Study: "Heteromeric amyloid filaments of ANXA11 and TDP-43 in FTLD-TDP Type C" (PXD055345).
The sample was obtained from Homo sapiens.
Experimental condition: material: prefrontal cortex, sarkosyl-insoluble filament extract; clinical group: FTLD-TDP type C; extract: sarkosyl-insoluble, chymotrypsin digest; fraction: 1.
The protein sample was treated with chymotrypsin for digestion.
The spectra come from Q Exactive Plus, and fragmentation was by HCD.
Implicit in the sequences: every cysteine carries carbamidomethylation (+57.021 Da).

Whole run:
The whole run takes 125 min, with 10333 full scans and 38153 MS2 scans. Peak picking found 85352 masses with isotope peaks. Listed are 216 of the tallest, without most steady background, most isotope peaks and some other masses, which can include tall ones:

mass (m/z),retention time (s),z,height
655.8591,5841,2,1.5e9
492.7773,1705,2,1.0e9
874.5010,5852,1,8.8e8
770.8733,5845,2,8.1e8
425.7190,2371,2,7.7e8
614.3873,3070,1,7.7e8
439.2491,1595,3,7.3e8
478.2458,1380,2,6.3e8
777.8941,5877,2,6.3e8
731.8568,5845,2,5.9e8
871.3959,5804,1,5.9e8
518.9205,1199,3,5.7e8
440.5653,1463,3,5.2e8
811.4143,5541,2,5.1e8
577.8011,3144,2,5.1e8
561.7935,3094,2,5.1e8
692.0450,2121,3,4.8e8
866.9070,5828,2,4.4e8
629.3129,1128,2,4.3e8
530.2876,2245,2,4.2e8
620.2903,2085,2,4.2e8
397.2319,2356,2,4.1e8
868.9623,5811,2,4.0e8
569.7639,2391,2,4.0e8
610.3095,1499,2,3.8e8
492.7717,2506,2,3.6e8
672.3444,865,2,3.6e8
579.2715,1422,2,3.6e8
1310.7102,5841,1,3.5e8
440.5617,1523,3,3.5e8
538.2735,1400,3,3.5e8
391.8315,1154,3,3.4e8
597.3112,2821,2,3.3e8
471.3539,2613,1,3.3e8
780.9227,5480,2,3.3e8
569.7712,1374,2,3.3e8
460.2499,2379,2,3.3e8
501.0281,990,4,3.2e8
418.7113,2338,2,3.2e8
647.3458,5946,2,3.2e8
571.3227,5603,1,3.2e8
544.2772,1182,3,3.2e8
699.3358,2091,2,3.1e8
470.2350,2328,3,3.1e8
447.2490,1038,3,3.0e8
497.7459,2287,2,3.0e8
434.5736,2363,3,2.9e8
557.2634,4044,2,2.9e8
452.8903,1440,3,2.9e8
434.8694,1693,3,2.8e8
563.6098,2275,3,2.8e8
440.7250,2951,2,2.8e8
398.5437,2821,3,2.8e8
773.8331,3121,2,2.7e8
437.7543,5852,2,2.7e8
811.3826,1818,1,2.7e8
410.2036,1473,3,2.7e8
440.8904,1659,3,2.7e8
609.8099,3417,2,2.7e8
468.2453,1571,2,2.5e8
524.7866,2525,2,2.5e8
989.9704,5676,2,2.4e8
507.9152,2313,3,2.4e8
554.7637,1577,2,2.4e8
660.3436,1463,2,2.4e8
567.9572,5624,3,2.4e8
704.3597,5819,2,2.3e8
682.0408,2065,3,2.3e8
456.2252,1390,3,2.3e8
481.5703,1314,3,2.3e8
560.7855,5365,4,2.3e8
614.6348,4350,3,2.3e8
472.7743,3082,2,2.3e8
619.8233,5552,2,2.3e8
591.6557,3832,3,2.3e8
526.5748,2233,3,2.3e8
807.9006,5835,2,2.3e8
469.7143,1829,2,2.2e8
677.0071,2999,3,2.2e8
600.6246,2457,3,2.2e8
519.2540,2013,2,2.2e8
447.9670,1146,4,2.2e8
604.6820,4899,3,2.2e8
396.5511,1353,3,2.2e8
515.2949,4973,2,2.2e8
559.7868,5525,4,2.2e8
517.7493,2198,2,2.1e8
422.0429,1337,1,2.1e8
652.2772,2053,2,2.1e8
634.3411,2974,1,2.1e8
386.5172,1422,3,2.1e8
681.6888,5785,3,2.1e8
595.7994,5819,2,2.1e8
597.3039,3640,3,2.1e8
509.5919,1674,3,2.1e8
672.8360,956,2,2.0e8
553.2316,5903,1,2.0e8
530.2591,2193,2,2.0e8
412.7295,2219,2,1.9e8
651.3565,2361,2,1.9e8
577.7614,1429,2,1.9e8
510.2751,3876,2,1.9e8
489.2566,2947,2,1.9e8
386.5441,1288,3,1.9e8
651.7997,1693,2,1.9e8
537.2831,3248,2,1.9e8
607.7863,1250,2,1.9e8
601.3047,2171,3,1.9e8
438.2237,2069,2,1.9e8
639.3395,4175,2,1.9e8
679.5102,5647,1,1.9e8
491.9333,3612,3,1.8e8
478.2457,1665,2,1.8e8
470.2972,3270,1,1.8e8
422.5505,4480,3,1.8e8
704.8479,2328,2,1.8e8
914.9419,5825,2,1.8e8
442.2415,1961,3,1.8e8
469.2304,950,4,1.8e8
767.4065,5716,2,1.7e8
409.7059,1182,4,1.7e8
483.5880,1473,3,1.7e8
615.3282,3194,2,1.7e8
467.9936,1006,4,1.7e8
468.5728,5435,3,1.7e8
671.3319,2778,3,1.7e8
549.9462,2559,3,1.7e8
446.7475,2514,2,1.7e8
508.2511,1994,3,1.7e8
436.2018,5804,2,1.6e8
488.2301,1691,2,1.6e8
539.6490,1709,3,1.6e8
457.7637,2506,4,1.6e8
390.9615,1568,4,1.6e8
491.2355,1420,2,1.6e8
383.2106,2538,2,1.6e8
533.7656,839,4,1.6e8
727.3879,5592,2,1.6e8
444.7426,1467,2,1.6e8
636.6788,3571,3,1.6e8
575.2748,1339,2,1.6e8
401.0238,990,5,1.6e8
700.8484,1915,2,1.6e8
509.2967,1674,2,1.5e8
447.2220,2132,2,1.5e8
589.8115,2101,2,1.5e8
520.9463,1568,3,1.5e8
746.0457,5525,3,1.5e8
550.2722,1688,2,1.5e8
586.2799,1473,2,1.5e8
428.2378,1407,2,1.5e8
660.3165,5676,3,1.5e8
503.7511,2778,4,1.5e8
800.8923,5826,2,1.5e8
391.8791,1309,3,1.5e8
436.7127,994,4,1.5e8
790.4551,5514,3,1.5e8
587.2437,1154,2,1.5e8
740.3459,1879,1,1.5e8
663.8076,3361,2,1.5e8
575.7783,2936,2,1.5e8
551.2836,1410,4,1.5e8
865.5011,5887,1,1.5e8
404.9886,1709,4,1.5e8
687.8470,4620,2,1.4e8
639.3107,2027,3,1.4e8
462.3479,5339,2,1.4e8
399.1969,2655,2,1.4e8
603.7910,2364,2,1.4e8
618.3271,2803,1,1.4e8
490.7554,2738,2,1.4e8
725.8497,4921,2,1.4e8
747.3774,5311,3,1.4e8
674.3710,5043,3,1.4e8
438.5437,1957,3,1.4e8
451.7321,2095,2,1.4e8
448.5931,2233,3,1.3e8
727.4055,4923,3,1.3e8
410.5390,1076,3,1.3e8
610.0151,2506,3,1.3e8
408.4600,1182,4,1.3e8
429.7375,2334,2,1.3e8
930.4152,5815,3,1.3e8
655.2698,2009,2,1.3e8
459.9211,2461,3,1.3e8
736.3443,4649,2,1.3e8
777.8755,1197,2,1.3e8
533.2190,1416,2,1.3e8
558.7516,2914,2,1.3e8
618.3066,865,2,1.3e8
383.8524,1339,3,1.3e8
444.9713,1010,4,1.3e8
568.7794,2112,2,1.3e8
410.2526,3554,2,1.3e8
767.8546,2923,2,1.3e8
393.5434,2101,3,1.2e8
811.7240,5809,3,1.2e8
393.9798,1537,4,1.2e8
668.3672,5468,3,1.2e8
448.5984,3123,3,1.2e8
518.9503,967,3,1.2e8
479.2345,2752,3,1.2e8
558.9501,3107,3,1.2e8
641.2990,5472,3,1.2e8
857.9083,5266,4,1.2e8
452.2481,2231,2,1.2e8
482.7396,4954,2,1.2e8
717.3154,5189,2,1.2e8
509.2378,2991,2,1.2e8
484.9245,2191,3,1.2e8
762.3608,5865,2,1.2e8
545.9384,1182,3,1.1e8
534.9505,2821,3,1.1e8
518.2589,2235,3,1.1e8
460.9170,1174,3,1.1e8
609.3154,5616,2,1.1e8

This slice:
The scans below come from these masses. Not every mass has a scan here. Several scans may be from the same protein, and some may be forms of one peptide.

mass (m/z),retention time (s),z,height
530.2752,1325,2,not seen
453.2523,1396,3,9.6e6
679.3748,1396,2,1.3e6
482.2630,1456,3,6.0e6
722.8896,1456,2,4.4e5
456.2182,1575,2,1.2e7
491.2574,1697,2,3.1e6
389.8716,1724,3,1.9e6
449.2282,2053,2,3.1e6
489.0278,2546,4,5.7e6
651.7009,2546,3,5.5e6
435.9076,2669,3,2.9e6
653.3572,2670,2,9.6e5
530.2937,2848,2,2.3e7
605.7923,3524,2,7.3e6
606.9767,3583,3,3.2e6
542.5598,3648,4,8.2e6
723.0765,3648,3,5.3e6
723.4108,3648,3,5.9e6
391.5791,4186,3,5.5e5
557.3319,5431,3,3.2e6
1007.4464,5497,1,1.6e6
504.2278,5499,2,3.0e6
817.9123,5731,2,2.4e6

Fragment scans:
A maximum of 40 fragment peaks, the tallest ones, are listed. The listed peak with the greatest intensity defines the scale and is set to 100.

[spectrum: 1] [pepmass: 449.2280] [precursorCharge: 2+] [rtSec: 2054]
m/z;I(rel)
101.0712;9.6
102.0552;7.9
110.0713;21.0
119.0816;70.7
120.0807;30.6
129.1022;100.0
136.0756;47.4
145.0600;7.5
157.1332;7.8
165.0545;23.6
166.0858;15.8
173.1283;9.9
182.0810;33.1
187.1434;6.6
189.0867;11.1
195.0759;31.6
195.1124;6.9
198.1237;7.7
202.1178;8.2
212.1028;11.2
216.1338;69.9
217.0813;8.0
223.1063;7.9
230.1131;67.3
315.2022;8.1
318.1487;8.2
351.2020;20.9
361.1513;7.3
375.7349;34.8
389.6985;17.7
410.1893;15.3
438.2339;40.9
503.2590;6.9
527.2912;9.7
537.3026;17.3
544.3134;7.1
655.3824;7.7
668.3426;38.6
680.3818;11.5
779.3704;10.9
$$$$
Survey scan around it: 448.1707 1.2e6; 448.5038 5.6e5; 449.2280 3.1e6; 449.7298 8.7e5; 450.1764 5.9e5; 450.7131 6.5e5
Ions assigned:
y1	166.0858
y2	223.1063
y3	351.2020
y4	438.2339
y5	537.3026
y6	668.3426
b2	230.1131
b3	361.1513
y7-NH3	779.3704
y7-H2O^2	389.6985
b2-H2O	212.1028
a2	202.1178
int(VSK)	315.2022
int(MVS)	318.1487
imm Q	101.0712
imm F	120.0807
Top hit: TQMVSKGF (99%)

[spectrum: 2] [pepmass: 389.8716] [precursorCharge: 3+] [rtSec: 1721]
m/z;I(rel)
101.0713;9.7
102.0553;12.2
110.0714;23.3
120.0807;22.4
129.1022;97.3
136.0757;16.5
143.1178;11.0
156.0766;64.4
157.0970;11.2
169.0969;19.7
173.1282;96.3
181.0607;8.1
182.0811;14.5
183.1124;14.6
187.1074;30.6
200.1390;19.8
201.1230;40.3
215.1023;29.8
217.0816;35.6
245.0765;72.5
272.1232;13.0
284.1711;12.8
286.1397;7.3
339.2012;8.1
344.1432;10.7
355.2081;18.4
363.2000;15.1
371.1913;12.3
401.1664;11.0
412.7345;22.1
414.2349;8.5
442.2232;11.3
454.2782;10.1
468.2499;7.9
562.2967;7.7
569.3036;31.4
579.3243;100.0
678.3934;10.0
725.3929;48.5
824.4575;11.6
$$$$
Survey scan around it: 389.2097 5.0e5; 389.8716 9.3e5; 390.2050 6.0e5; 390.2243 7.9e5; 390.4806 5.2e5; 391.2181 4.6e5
Ions assigned:
y1	156.0766
y2	284.1711
y3	355.2081
y4	454.2782
y5	569.3036
y7	725.3929
y7^2	363.2000
y8	824.4575
y8^2	412.7345
b2	215.1023
b3	344.1432
y9-H2O^2	468.2499
a2	187.1074
int(GVD)	272.1232
int(EVG)	286.1397
int(VGVD)	371.1913
int(DEVG)	401.1664
int(DVAK)	414.2349
imm E	102.0553
imm H	110.0714
Top hit: VDEVGVDVAKH (99%)

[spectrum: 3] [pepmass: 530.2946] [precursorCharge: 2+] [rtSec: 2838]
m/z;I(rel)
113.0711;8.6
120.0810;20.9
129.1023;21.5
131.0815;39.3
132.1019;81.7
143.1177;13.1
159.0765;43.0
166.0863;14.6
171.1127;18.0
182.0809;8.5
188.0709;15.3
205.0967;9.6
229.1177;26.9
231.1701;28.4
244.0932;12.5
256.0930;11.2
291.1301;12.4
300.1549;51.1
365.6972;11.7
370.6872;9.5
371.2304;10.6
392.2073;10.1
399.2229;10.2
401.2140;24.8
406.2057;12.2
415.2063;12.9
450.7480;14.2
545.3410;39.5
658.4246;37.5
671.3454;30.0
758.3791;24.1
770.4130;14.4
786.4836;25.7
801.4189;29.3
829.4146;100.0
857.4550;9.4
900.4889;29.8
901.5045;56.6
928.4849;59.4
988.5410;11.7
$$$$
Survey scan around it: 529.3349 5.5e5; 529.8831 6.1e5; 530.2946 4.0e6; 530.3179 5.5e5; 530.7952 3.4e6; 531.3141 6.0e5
Ions assigned:
y1	132.1019
y2	231.1701
y5	545.3410
y6	658.4246
y7	786.4836
y8	901.5045
y9	988.5410
b2	159.0765
b6	671.3454
b7	758.3791
b8	829.4146
b9	928.4849
y4-H2O	371.2304
b3-H2O	256.0930
b7-H2O^2	370.6872
b8-H2O^2	406.2057
a2	131.0815
a8	801.4189
a9	900.4889
int(AV-CO)	143.1177
int(AV)	171.1127
int(DQ)	244.0932
Top hit: ASDQIRSAVL (99%)

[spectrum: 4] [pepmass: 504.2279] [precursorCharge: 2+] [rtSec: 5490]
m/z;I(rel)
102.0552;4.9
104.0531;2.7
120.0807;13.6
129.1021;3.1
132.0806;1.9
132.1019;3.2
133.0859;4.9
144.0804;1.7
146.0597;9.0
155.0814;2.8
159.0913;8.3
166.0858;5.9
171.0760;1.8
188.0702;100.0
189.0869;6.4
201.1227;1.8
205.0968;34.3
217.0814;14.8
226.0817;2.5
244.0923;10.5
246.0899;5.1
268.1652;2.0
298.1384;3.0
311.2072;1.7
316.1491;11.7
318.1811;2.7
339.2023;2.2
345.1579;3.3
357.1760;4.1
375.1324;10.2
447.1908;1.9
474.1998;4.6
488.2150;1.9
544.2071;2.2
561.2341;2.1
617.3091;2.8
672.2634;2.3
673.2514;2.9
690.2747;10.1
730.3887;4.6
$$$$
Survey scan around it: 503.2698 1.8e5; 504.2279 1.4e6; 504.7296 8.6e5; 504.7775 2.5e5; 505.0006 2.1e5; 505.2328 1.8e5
Ions assigned:
y1	205.0968
y2	318.1811
b2	217.0814
b3	316.1491
b4	447.1908
b5	561.2341
b6	690.2747
b3-H2O	298.1384
b5-NH3	544.2071
b6-H2O	672.2634
b6-NH3	673.2514
a2	189.0869
int(VMN)	345.1579
int(NEI)	357.1760
int(MNE)	375.1324
int(EVMN)	474.1998
int(MNEI)	488.2150
imm E	102.0552
imm M	104.0531
imm W	159.0913
Top hit: SEVMNEIW (99%)

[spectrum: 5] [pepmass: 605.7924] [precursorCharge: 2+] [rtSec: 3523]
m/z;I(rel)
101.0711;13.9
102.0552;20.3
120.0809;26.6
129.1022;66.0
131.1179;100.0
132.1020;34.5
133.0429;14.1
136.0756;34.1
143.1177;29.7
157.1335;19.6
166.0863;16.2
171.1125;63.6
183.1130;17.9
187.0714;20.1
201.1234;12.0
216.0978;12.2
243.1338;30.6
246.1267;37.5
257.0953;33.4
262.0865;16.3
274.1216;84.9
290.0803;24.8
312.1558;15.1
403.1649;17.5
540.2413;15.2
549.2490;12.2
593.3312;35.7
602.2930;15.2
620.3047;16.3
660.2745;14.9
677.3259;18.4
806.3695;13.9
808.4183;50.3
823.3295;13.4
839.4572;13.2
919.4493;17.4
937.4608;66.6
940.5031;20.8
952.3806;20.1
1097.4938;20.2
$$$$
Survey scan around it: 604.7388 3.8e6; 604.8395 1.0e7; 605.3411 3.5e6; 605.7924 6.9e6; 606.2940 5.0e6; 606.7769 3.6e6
Ions assigned:
y1	132.1020
y5	593.3312
y7	808.4183
y8	937.4608
y9	1097.4938
y9^2	549.2490
b2	274.1216
b3	403.1649
b9^2	540.2413
y2-H2O	243.1338
y8-H2O	919.4493
a2	246.1267
imm Q	101.0711
imm E	102.0552
imm F	120.0809
imm C(cam)	133.0429
Top hit: LCESQKFGEL (99%)

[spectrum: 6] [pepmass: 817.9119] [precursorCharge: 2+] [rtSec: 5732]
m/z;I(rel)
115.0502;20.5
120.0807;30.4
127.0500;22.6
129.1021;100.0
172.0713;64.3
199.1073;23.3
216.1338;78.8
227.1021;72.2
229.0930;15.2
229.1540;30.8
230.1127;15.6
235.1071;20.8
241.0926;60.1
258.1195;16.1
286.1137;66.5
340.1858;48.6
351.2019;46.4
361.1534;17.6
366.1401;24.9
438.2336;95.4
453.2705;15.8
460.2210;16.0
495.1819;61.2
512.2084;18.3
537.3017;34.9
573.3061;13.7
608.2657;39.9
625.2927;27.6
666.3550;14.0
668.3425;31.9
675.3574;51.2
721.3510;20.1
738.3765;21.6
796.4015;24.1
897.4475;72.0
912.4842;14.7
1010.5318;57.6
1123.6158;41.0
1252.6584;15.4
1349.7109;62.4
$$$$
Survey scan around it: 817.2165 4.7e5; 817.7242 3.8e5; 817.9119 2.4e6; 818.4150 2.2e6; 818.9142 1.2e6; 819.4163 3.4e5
Against scan 1, this peptide measures about 737.37 Da heavier. Shared peaks include that scan's y3, y4, y5 and y6.
Ions assigned:
y3	351.2019
y4	438.2336
y5	537.3017
y6	668.3425
y7	796.4015
y8	897.4475
y9	1010.5318
y10	1123.6158
y11	1252.6584
y12	1349.7109
y12^2	675.3574
b2	115.0502
b3	172.0713
b4	286.1137
b6	512.2084
b7	625.2927
b8	738.3765
y12-H2O^2	666.3550
b5-NH3	366.1401
b6-NH3	495.1819
b7-NH3	608.2657
b8-NH3	721.3510
a4	258.1195
int(PE-CO)	199.1073
int(SK)	216.1338
int(PE)	227.1021
int(GGN)	229.0930
int(TQ)	230.1127
int(PEL)	340.1858
int(TQM)	361.1534
int(PELL)	453.2705
int(TQMV)	460.2210
imm F	120.0807
Top hit: GGGNPELLTQMVSKGF (99%)

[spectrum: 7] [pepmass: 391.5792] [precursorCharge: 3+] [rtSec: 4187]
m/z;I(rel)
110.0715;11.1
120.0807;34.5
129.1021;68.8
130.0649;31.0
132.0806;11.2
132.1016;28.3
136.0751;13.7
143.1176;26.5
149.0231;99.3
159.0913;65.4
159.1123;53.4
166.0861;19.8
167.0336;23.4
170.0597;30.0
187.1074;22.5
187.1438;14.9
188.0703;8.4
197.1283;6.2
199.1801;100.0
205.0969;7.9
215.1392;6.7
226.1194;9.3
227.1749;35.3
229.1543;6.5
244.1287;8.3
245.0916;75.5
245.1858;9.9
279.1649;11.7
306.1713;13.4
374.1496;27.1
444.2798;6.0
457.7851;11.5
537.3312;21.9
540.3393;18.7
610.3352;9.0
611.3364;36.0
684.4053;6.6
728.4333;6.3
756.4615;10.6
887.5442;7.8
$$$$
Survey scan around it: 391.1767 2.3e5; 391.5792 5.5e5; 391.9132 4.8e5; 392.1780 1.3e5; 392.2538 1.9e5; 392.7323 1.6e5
Ions assigned:
y1	132.1016
y2	245.1858
y8^2	444.2798
y10^2	537.3312
b2	187.1074
y2-H2O	227.1749
y4-NH3^2	229.1543
a2	159.1123
Top hit: VSVDKGLKTIL (95%)

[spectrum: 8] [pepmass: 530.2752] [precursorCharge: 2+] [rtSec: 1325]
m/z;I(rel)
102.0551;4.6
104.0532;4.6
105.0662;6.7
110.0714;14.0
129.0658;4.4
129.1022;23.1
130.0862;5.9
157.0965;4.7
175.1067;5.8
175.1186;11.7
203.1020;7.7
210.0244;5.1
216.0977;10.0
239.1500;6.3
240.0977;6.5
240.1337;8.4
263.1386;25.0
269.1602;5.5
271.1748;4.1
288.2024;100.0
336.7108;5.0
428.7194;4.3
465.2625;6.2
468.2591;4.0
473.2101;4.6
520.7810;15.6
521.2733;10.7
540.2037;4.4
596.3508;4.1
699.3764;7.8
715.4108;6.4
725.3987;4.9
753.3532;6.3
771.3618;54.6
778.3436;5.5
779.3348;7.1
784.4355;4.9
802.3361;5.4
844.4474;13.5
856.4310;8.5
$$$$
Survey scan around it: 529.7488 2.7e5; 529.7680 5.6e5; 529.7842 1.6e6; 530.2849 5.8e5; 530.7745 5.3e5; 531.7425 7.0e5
Ions assigned: no assignments
Top hit: unidentified

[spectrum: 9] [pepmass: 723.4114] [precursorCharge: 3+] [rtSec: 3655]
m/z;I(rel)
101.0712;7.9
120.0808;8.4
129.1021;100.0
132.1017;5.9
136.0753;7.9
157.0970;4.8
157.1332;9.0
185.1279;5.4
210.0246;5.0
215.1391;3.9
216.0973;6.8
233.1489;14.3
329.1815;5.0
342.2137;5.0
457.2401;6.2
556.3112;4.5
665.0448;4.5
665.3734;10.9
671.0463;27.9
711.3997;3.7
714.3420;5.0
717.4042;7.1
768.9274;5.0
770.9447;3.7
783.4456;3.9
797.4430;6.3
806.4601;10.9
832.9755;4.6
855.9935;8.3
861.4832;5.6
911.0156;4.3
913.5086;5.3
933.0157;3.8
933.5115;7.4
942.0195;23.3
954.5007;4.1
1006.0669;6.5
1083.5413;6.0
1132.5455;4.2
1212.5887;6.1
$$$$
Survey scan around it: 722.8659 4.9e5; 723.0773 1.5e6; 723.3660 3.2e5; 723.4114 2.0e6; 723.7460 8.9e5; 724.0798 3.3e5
Ions assigned:
y1	132.1017
y2	233.1489
y14^2	770.9447
y15^2	806.4601
y16^2	855.9935
y17^2	913.5086
y18^2	942.0195
y19^2	1006.0669
y19^3	671.0463
b2	157.0970
b4	342.2137
b5	457.2401
b6	556.3112
b16^2	797.4430
b17^2	861.4832
b18^2	911.0156
y2-H2O	215.1391
y3-H2O	329.1815
y18-H2O^2	933.0157
y18-NH3^2	933.5115
a2	129.1021
prec-NH3^3	717.4042
int(NT)	216.0973
Top hit: GVKGDVAVVRINSPNSKVNTL isolated at M+1 (99%)

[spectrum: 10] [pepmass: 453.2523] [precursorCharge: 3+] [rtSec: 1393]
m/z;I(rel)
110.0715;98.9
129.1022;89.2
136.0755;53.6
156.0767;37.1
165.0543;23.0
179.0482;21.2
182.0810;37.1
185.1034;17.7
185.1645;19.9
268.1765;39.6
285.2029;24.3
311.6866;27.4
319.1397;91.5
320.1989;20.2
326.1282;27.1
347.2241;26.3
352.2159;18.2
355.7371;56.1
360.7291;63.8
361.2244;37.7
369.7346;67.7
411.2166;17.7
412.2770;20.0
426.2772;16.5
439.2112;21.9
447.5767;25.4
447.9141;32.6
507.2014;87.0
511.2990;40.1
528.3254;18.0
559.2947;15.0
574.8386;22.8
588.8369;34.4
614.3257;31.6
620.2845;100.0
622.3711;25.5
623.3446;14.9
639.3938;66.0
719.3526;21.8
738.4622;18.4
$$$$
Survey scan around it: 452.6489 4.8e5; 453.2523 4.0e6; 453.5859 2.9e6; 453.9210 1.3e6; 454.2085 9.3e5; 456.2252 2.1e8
Ions assigned:
y1	182.0810
y2	319.1397
y4	507.2014
y5	620.2845
y6	719.3526
b2	285.2029
b4	511.2990
b5	639.3938
b5^2	320.1989
b6	738.4622
b6^2	369.7346
b7^2	426.2772
b10^2	588.8369
b2-NH3	268.1765
b5-NH3	622.3711
b5-NH3^2	311.6866
b6-H2O^2	360.7291
b6-NH3^2	361.2244
prec-NH3^3	447.5767
int(GMH)	326.1282
int(IGMH)	439.2112
imm H	110.0715
imm Y	136.0755
prec-NH3^3 13C	447.9141
Top hit: KRPEKVIGMHY (99%)

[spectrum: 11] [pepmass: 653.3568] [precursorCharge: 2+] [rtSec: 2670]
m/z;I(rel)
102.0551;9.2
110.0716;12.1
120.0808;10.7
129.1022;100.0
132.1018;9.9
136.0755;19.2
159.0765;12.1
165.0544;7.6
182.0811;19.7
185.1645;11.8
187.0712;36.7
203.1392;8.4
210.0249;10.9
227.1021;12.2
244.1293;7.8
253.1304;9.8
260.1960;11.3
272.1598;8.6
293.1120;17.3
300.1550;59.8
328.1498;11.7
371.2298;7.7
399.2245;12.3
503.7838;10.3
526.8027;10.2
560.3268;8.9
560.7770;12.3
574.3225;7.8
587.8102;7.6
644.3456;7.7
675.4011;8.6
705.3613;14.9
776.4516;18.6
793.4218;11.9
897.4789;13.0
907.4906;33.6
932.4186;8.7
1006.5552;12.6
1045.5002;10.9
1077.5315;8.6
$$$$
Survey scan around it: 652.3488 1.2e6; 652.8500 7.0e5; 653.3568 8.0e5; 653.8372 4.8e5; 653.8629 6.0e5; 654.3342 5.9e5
Ions assigned:
y1	132.1018
y2	203.1392
y6	675.4011
y7	776.4516
y8	907.4906
y9	1006.5552
y9^2	503.7838
y10^2	560.3268
b2	187.0712
b3	300.1550
b4	399.2245
b11^2	587.8102
a2	159.0765
a3	272.1598
a4	371.2298
prec-H2O^2	644.3456
imm E	102.0551
Top hit: GELVMTKESKAL (99%)

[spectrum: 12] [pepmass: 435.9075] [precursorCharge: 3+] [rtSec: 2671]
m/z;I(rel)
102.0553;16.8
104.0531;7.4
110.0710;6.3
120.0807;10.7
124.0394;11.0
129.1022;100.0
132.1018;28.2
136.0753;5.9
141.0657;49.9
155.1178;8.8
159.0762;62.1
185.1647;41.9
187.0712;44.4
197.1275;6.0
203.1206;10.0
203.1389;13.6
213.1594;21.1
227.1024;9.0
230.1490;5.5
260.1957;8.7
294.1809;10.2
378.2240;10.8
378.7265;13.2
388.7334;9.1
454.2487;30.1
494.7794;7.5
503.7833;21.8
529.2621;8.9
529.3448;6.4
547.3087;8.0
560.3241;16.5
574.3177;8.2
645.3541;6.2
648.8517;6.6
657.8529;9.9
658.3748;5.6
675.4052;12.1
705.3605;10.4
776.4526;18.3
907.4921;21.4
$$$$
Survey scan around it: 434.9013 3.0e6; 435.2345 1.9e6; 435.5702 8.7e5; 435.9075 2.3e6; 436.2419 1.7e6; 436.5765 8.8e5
The same neutral mass as scan 11, in a different charge state and at about the same time. Shared peaks include scan 11's b2, y1, y2, y6, y7, y8, y9^2 and y10^2.
Ions assigned:
y1	132.1018
y2	203.1389
y5	547.3087
y6	675.4052
y7	776.4526
y7^2	388.7334
y8	907.4921
y8^2	454.2487
y9^2	503.7833
y10^2	560.3241
b2	187.0712
y6-NH3	658.3748
y9-H2O^2	494.7794
a2	159.0762
int(LV-CO)	185.1647
int(LV)	213.1594
int(TK)	230.1490
imm E	102.0553
imm M	104.0531
Top hit: GELVMTKESKAL (99%)

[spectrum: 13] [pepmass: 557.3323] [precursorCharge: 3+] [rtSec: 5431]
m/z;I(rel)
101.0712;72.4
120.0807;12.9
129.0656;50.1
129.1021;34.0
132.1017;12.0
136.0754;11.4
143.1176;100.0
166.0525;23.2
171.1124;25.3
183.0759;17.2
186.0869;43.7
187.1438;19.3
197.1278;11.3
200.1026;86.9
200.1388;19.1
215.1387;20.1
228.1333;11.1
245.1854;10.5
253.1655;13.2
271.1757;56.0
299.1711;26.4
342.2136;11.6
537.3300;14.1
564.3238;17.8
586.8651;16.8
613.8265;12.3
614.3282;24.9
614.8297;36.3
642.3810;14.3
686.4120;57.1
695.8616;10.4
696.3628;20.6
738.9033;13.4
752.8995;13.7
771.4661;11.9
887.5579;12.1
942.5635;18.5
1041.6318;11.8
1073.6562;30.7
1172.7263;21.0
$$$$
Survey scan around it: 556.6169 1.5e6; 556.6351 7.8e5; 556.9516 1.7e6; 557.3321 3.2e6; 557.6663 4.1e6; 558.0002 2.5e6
Compared with scan 7, the neutral mass is about 497.26 Da heavier. Shared peaks include scan 7's y1, y2 and y10^2.
Ions assigned:
y1	132.1017
y2	245.1854
y8	887.5579
y10	1073.6562
y10^2	537.3300
y11	1172.7263
y11^2	586.8651
y13^2	686.4120
y15^2	771.4661
b2	129.0656
b3	186.0869
b4	299.1711
y12-NH3^2	642.3810
a2	101.0712
a4	271.1757
Top hit: GAGIAQVSVDKGLKTIL (99%)

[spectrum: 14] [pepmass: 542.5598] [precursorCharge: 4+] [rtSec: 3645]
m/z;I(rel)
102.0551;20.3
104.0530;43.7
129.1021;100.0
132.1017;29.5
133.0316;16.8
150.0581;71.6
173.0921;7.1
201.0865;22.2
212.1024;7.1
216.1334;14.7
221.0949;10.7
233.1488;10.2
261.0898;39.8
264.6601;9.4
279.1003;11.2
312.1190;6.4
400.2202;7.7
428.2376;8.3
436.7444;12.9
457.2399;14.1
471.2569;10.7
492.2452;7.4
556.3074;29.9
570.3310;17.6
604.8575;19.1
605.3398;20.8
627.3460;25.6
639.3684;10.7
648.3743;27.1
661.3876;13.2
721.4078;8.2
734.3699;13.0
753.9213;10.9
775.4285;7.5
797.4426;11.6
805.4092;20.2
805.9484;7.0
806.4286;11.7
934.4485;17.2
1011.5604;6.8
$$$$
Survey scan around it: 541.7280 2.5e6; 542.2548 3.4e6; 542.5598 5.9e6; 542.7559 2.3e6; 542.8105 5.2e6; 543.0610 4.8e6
Ions assigned:
y1	132.1017
y2	233.1488
y6	661.3876
y7	775.4285
y8^2	436.7444
y13^2	721.4078
b5	457.2399
b6	556.3074
b7	627.3460
b12^2	604.8575
b13^2	648.3743
b15^2	753.9213
b16^2	797.4426
y9-H2O^2	471.2569
b13-H2O^2	639.3684
a2	129.1021
int(PN)	212.1024
int(SK)	216.1334
int(VKGD)	400.2202
Top hit: GVKGDVAVVRINSPNSKVNTL (99%)

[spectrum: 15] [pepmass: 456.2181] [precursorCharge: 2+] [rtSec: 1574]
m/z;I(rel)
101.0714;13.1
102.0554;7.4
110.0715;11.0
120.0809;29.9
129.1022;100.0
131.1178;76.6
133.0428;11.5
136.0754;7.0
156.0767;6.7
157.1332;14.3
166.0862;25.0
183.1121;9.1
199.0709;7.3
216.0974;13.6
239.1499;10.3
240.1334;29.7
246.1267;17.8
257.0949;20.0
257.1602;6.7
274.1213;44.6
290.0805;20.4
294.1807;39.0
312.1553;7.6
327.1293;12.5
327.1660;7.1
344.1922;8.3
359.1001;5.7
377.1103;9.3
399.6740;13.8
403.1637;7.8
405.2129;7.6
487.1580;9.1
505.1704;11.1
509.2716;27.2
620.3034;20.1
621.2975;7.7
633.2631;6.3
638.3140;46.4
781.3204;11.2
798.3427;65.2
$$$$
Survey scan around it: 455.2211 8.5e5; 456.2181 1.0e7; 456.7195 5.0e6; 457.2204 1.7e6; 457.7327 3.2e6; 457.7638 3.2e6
Relative to scan 5, this peptide measures about 299.15 Da lighter. The peaks in common include that scan's b2 and b3. Moved by the same mass, divided by the ion's charge: that scan's y5 to 294.1807 (y2 here), y7 to 509.2716 (y4 here), y8 to 638.3140 (y5 here), y9 to 798.3427 (y6 here), y9^2 to 399.6740 (y6^2 here).
Ions assigned:
y1	166.0862
y2	294.1807
y4	509.2716
y5	638.3140
y6	798.3427
y6^2	399.6740
b2	274.1213
b3	403.1637
y3-NH3	405.2129
y5-H2O	620.3034
y6-NH3	781.3204
a2	246.1267
int(SQ)	216.0974
int(QK)	257.1602
int(CE)	290.0805
int(SQK)	344.1922
int(CES-H2O)	359.1001
int(CES)	377.1103
int(CESQ)	505.1704
imm Q	101.0714
imm E	102.0554
imm F	120.0809
imm C(cam)	133.0428
Top hit: LCESQKF (99%)

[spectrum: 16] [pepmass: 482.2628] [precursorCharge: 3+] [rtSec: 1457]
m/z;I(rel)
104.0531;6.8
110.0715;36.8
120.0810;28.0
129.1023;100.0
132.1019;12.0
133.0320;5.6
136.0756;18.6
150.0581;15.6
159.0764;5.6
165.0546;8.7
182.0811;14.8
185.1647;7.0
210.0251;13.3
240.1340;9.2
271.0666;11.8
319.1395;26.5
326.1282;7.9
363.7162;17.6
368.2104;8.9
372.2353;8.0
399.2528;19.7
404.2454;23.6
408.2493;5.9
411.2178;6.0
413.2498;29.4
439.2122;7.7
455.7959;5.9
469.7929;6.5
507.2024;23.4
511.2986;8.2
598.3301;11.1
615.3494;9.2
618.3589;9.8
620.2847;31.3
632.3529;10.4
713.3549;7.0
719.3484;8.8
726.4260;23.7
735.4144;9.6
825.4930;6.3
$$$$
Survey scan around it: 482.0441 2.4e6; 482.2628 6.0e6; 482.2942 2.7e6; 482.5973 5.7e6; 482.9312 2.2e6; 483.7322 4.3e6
Against scan 10, the neutral mass is about 87.03 Da heavier. Shared peaks include that scan's y1, y2, y4, y5 and y6. Moved by the same mass, divided by the ion's charge: that scan's b2 to 372.2353 (b3 here), b4 to 598.3301 (b5 here), b5 to 726.4260 (b6 here), b5^2 to 363.7162 (b6^2 here), b6 to 825.4930 (b7 here).
Ions assigned:
y1	182.0811
y2	319.1395
y4	507.2024
y5	620.2847
y6	719.3484
b3	372.2353
b5	598.3301
b6	726.4260
b6^2	363.7162
b7	825.4930
b7^2	413.2498
b8^2	469.7929
b11^2	632.3529
b7-H2O^2	404.2454
int(GMH)	326.1282
int(IGMH)	439.2122
int(KRPE)	511.2986
imm M	104.0531
imm H	110.0715
imm Y	136.0756
Top hit: SKRPEKVIGMHY (99%)

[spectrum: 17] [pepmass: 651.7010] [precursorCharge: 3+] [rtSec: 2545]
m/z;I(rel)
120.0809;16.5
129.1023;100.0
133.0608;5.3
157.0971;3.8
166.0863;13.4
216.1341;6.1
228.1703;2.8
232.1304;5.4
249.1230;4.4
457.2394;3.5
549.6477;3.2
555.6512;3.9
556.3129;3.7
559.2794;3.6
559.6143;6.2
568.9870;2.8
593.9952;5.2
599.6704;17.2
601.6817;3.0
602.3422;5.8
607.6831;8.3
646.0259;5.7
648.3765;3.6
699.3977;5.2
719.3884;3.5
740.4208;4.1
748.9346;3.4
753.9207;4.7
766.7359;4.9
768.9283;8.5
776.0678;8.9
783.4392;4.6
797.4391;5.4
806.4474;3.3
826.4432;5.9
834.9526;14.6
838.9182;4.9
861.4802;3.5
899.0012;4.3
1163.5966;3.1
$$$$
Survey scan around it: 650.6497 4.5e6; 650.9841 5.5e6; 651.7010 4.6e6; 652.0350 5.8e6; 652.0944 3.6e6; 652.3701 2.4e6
Against scan 14, this peptide measures about 214.13 Da lighter. Recurring here: that scan's b5, b6, b13^2, b15^2 and b16^2.
Ions assigned:
y1	133.0608
y2	232.1304
y13^2	699.3977
y14^2	748.9346
y15^2	806.4474
y16^2	834.9526
y17^2	899.0012
y17^3	599.6704
b2	157.0971
b5	457.2394
b6	556.3129
b13^2	648.3765
b15^2	753.9207
b16^2	797.4391
b17^2	861.4802
y14-NH3^2	740.4208
y16-NH3^2	826.4432
a2	129.1023
prec-NH3^3	646.0259
int(SK)	216.1341
int(VK)	228.1703
Top hit: GVKGDVAVVRINSPNSKVN (99%)

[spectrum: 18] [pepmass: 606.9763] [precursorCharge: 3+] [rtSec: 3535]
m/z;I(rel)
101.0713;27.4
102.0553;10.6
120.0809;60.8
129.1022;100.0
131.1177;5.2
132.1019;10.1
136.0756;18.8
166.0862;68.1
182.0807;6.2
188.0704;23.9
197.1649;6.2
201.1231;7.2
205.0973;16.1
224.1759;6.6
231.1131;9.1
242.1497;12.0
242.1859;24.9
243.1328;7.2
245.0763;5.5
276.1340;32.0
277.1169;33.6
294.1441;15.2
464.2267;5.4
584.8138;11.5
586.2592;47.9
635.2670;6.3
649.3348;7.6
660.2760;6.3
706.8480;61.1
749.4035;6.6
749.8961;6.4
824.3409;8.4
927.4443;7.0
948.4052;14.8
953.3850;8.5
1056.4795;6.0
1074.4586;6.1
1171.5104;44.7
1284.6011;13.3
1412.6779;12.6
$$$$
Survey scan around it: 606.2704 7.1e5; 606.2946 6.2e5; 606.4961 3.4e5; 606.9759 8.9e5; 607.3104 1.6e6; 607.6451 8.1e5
Ions assigned:
y1	166.0862
y2	294.1441
b2	242.1859
b11^2	584.8138
b12^2	649.3348
b13	1412.6779
b13^2	706.8480
y2-H2O	276.1340
y2-NH3	277.1169
b2-H2O	224.1759
imm Q	101.0713
imm E	102.0553
imm F	120.0809
Top hit: KLPPKSEVSSDEDIQF (90%)

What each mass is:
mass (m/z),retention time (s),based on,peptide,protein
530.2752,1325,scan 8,unknown,-
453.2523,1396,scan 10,KRPEKVIGMHY,HADHA
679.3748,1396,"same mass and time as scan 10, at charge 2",KRPEKVIGMHY,HADHA
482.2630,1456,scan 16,SKRPEKVIGMHY,HADHA
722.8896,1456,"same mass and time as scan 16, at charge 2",SKRPEKVIGMHY,HADHA
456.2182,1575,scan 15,LCESQKF,HADHA
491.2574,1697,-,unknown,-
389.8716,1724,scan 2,VDEVGVDVAKH,HADHA
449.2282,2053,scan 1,TQMVSKGF,HADHA
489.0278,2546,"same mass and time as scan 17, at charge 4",GVKGDVAVVRINSPNSKVN,HADHA
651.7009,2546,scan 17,GVKGDVAVVRINSPNSKVN,HADHA
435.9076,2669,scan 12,GELVMTKESKAL,HADHA
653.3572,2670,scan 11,GELVMTKESKAL,HADHA
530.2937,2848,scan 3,ASDQIRSAVL,HADHA
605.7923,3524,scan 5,LCESQKFGEL,HADHA
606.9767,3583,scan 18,KLPPKSEVSSDEDIQF,HADHA
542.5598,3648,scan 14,GVKGDVAVVRINSPNSKVNTL,HADHA
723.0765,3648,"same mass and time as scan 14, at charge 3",GVKGDVAVVRINSPNSKVNTL,HADHA
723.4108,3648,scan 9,GVKGDVAVVRINSPNSKVNTL isolated at M+1,HADHA
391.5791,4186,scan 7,VSVDKGLKTIL,HADHA
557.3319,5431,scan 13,GAGIAQVSVDKGLKTIL,HADHA
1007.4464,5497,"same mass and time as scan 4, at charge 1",SEVMNEIW,HADHA
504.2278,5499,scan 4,SEVMNEIW,HADHA
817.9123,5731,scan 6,GGGNPELLTQMVSKGF,HADHA

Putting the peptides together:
- Scans 1, 2, 3, 4, 5, 6, 7, 9, 10, 11, 12, 13, 14, 15, 16, 17 and 18: 15 peptides of Trifunctional enzyme subunit alpha, mitochondrial (HADHA, P40939). These scans cover residues 44-64, 73-90, 321-339, 373-389, 488-499, 588-598, 612-627 and 660-675 of its 763 residues.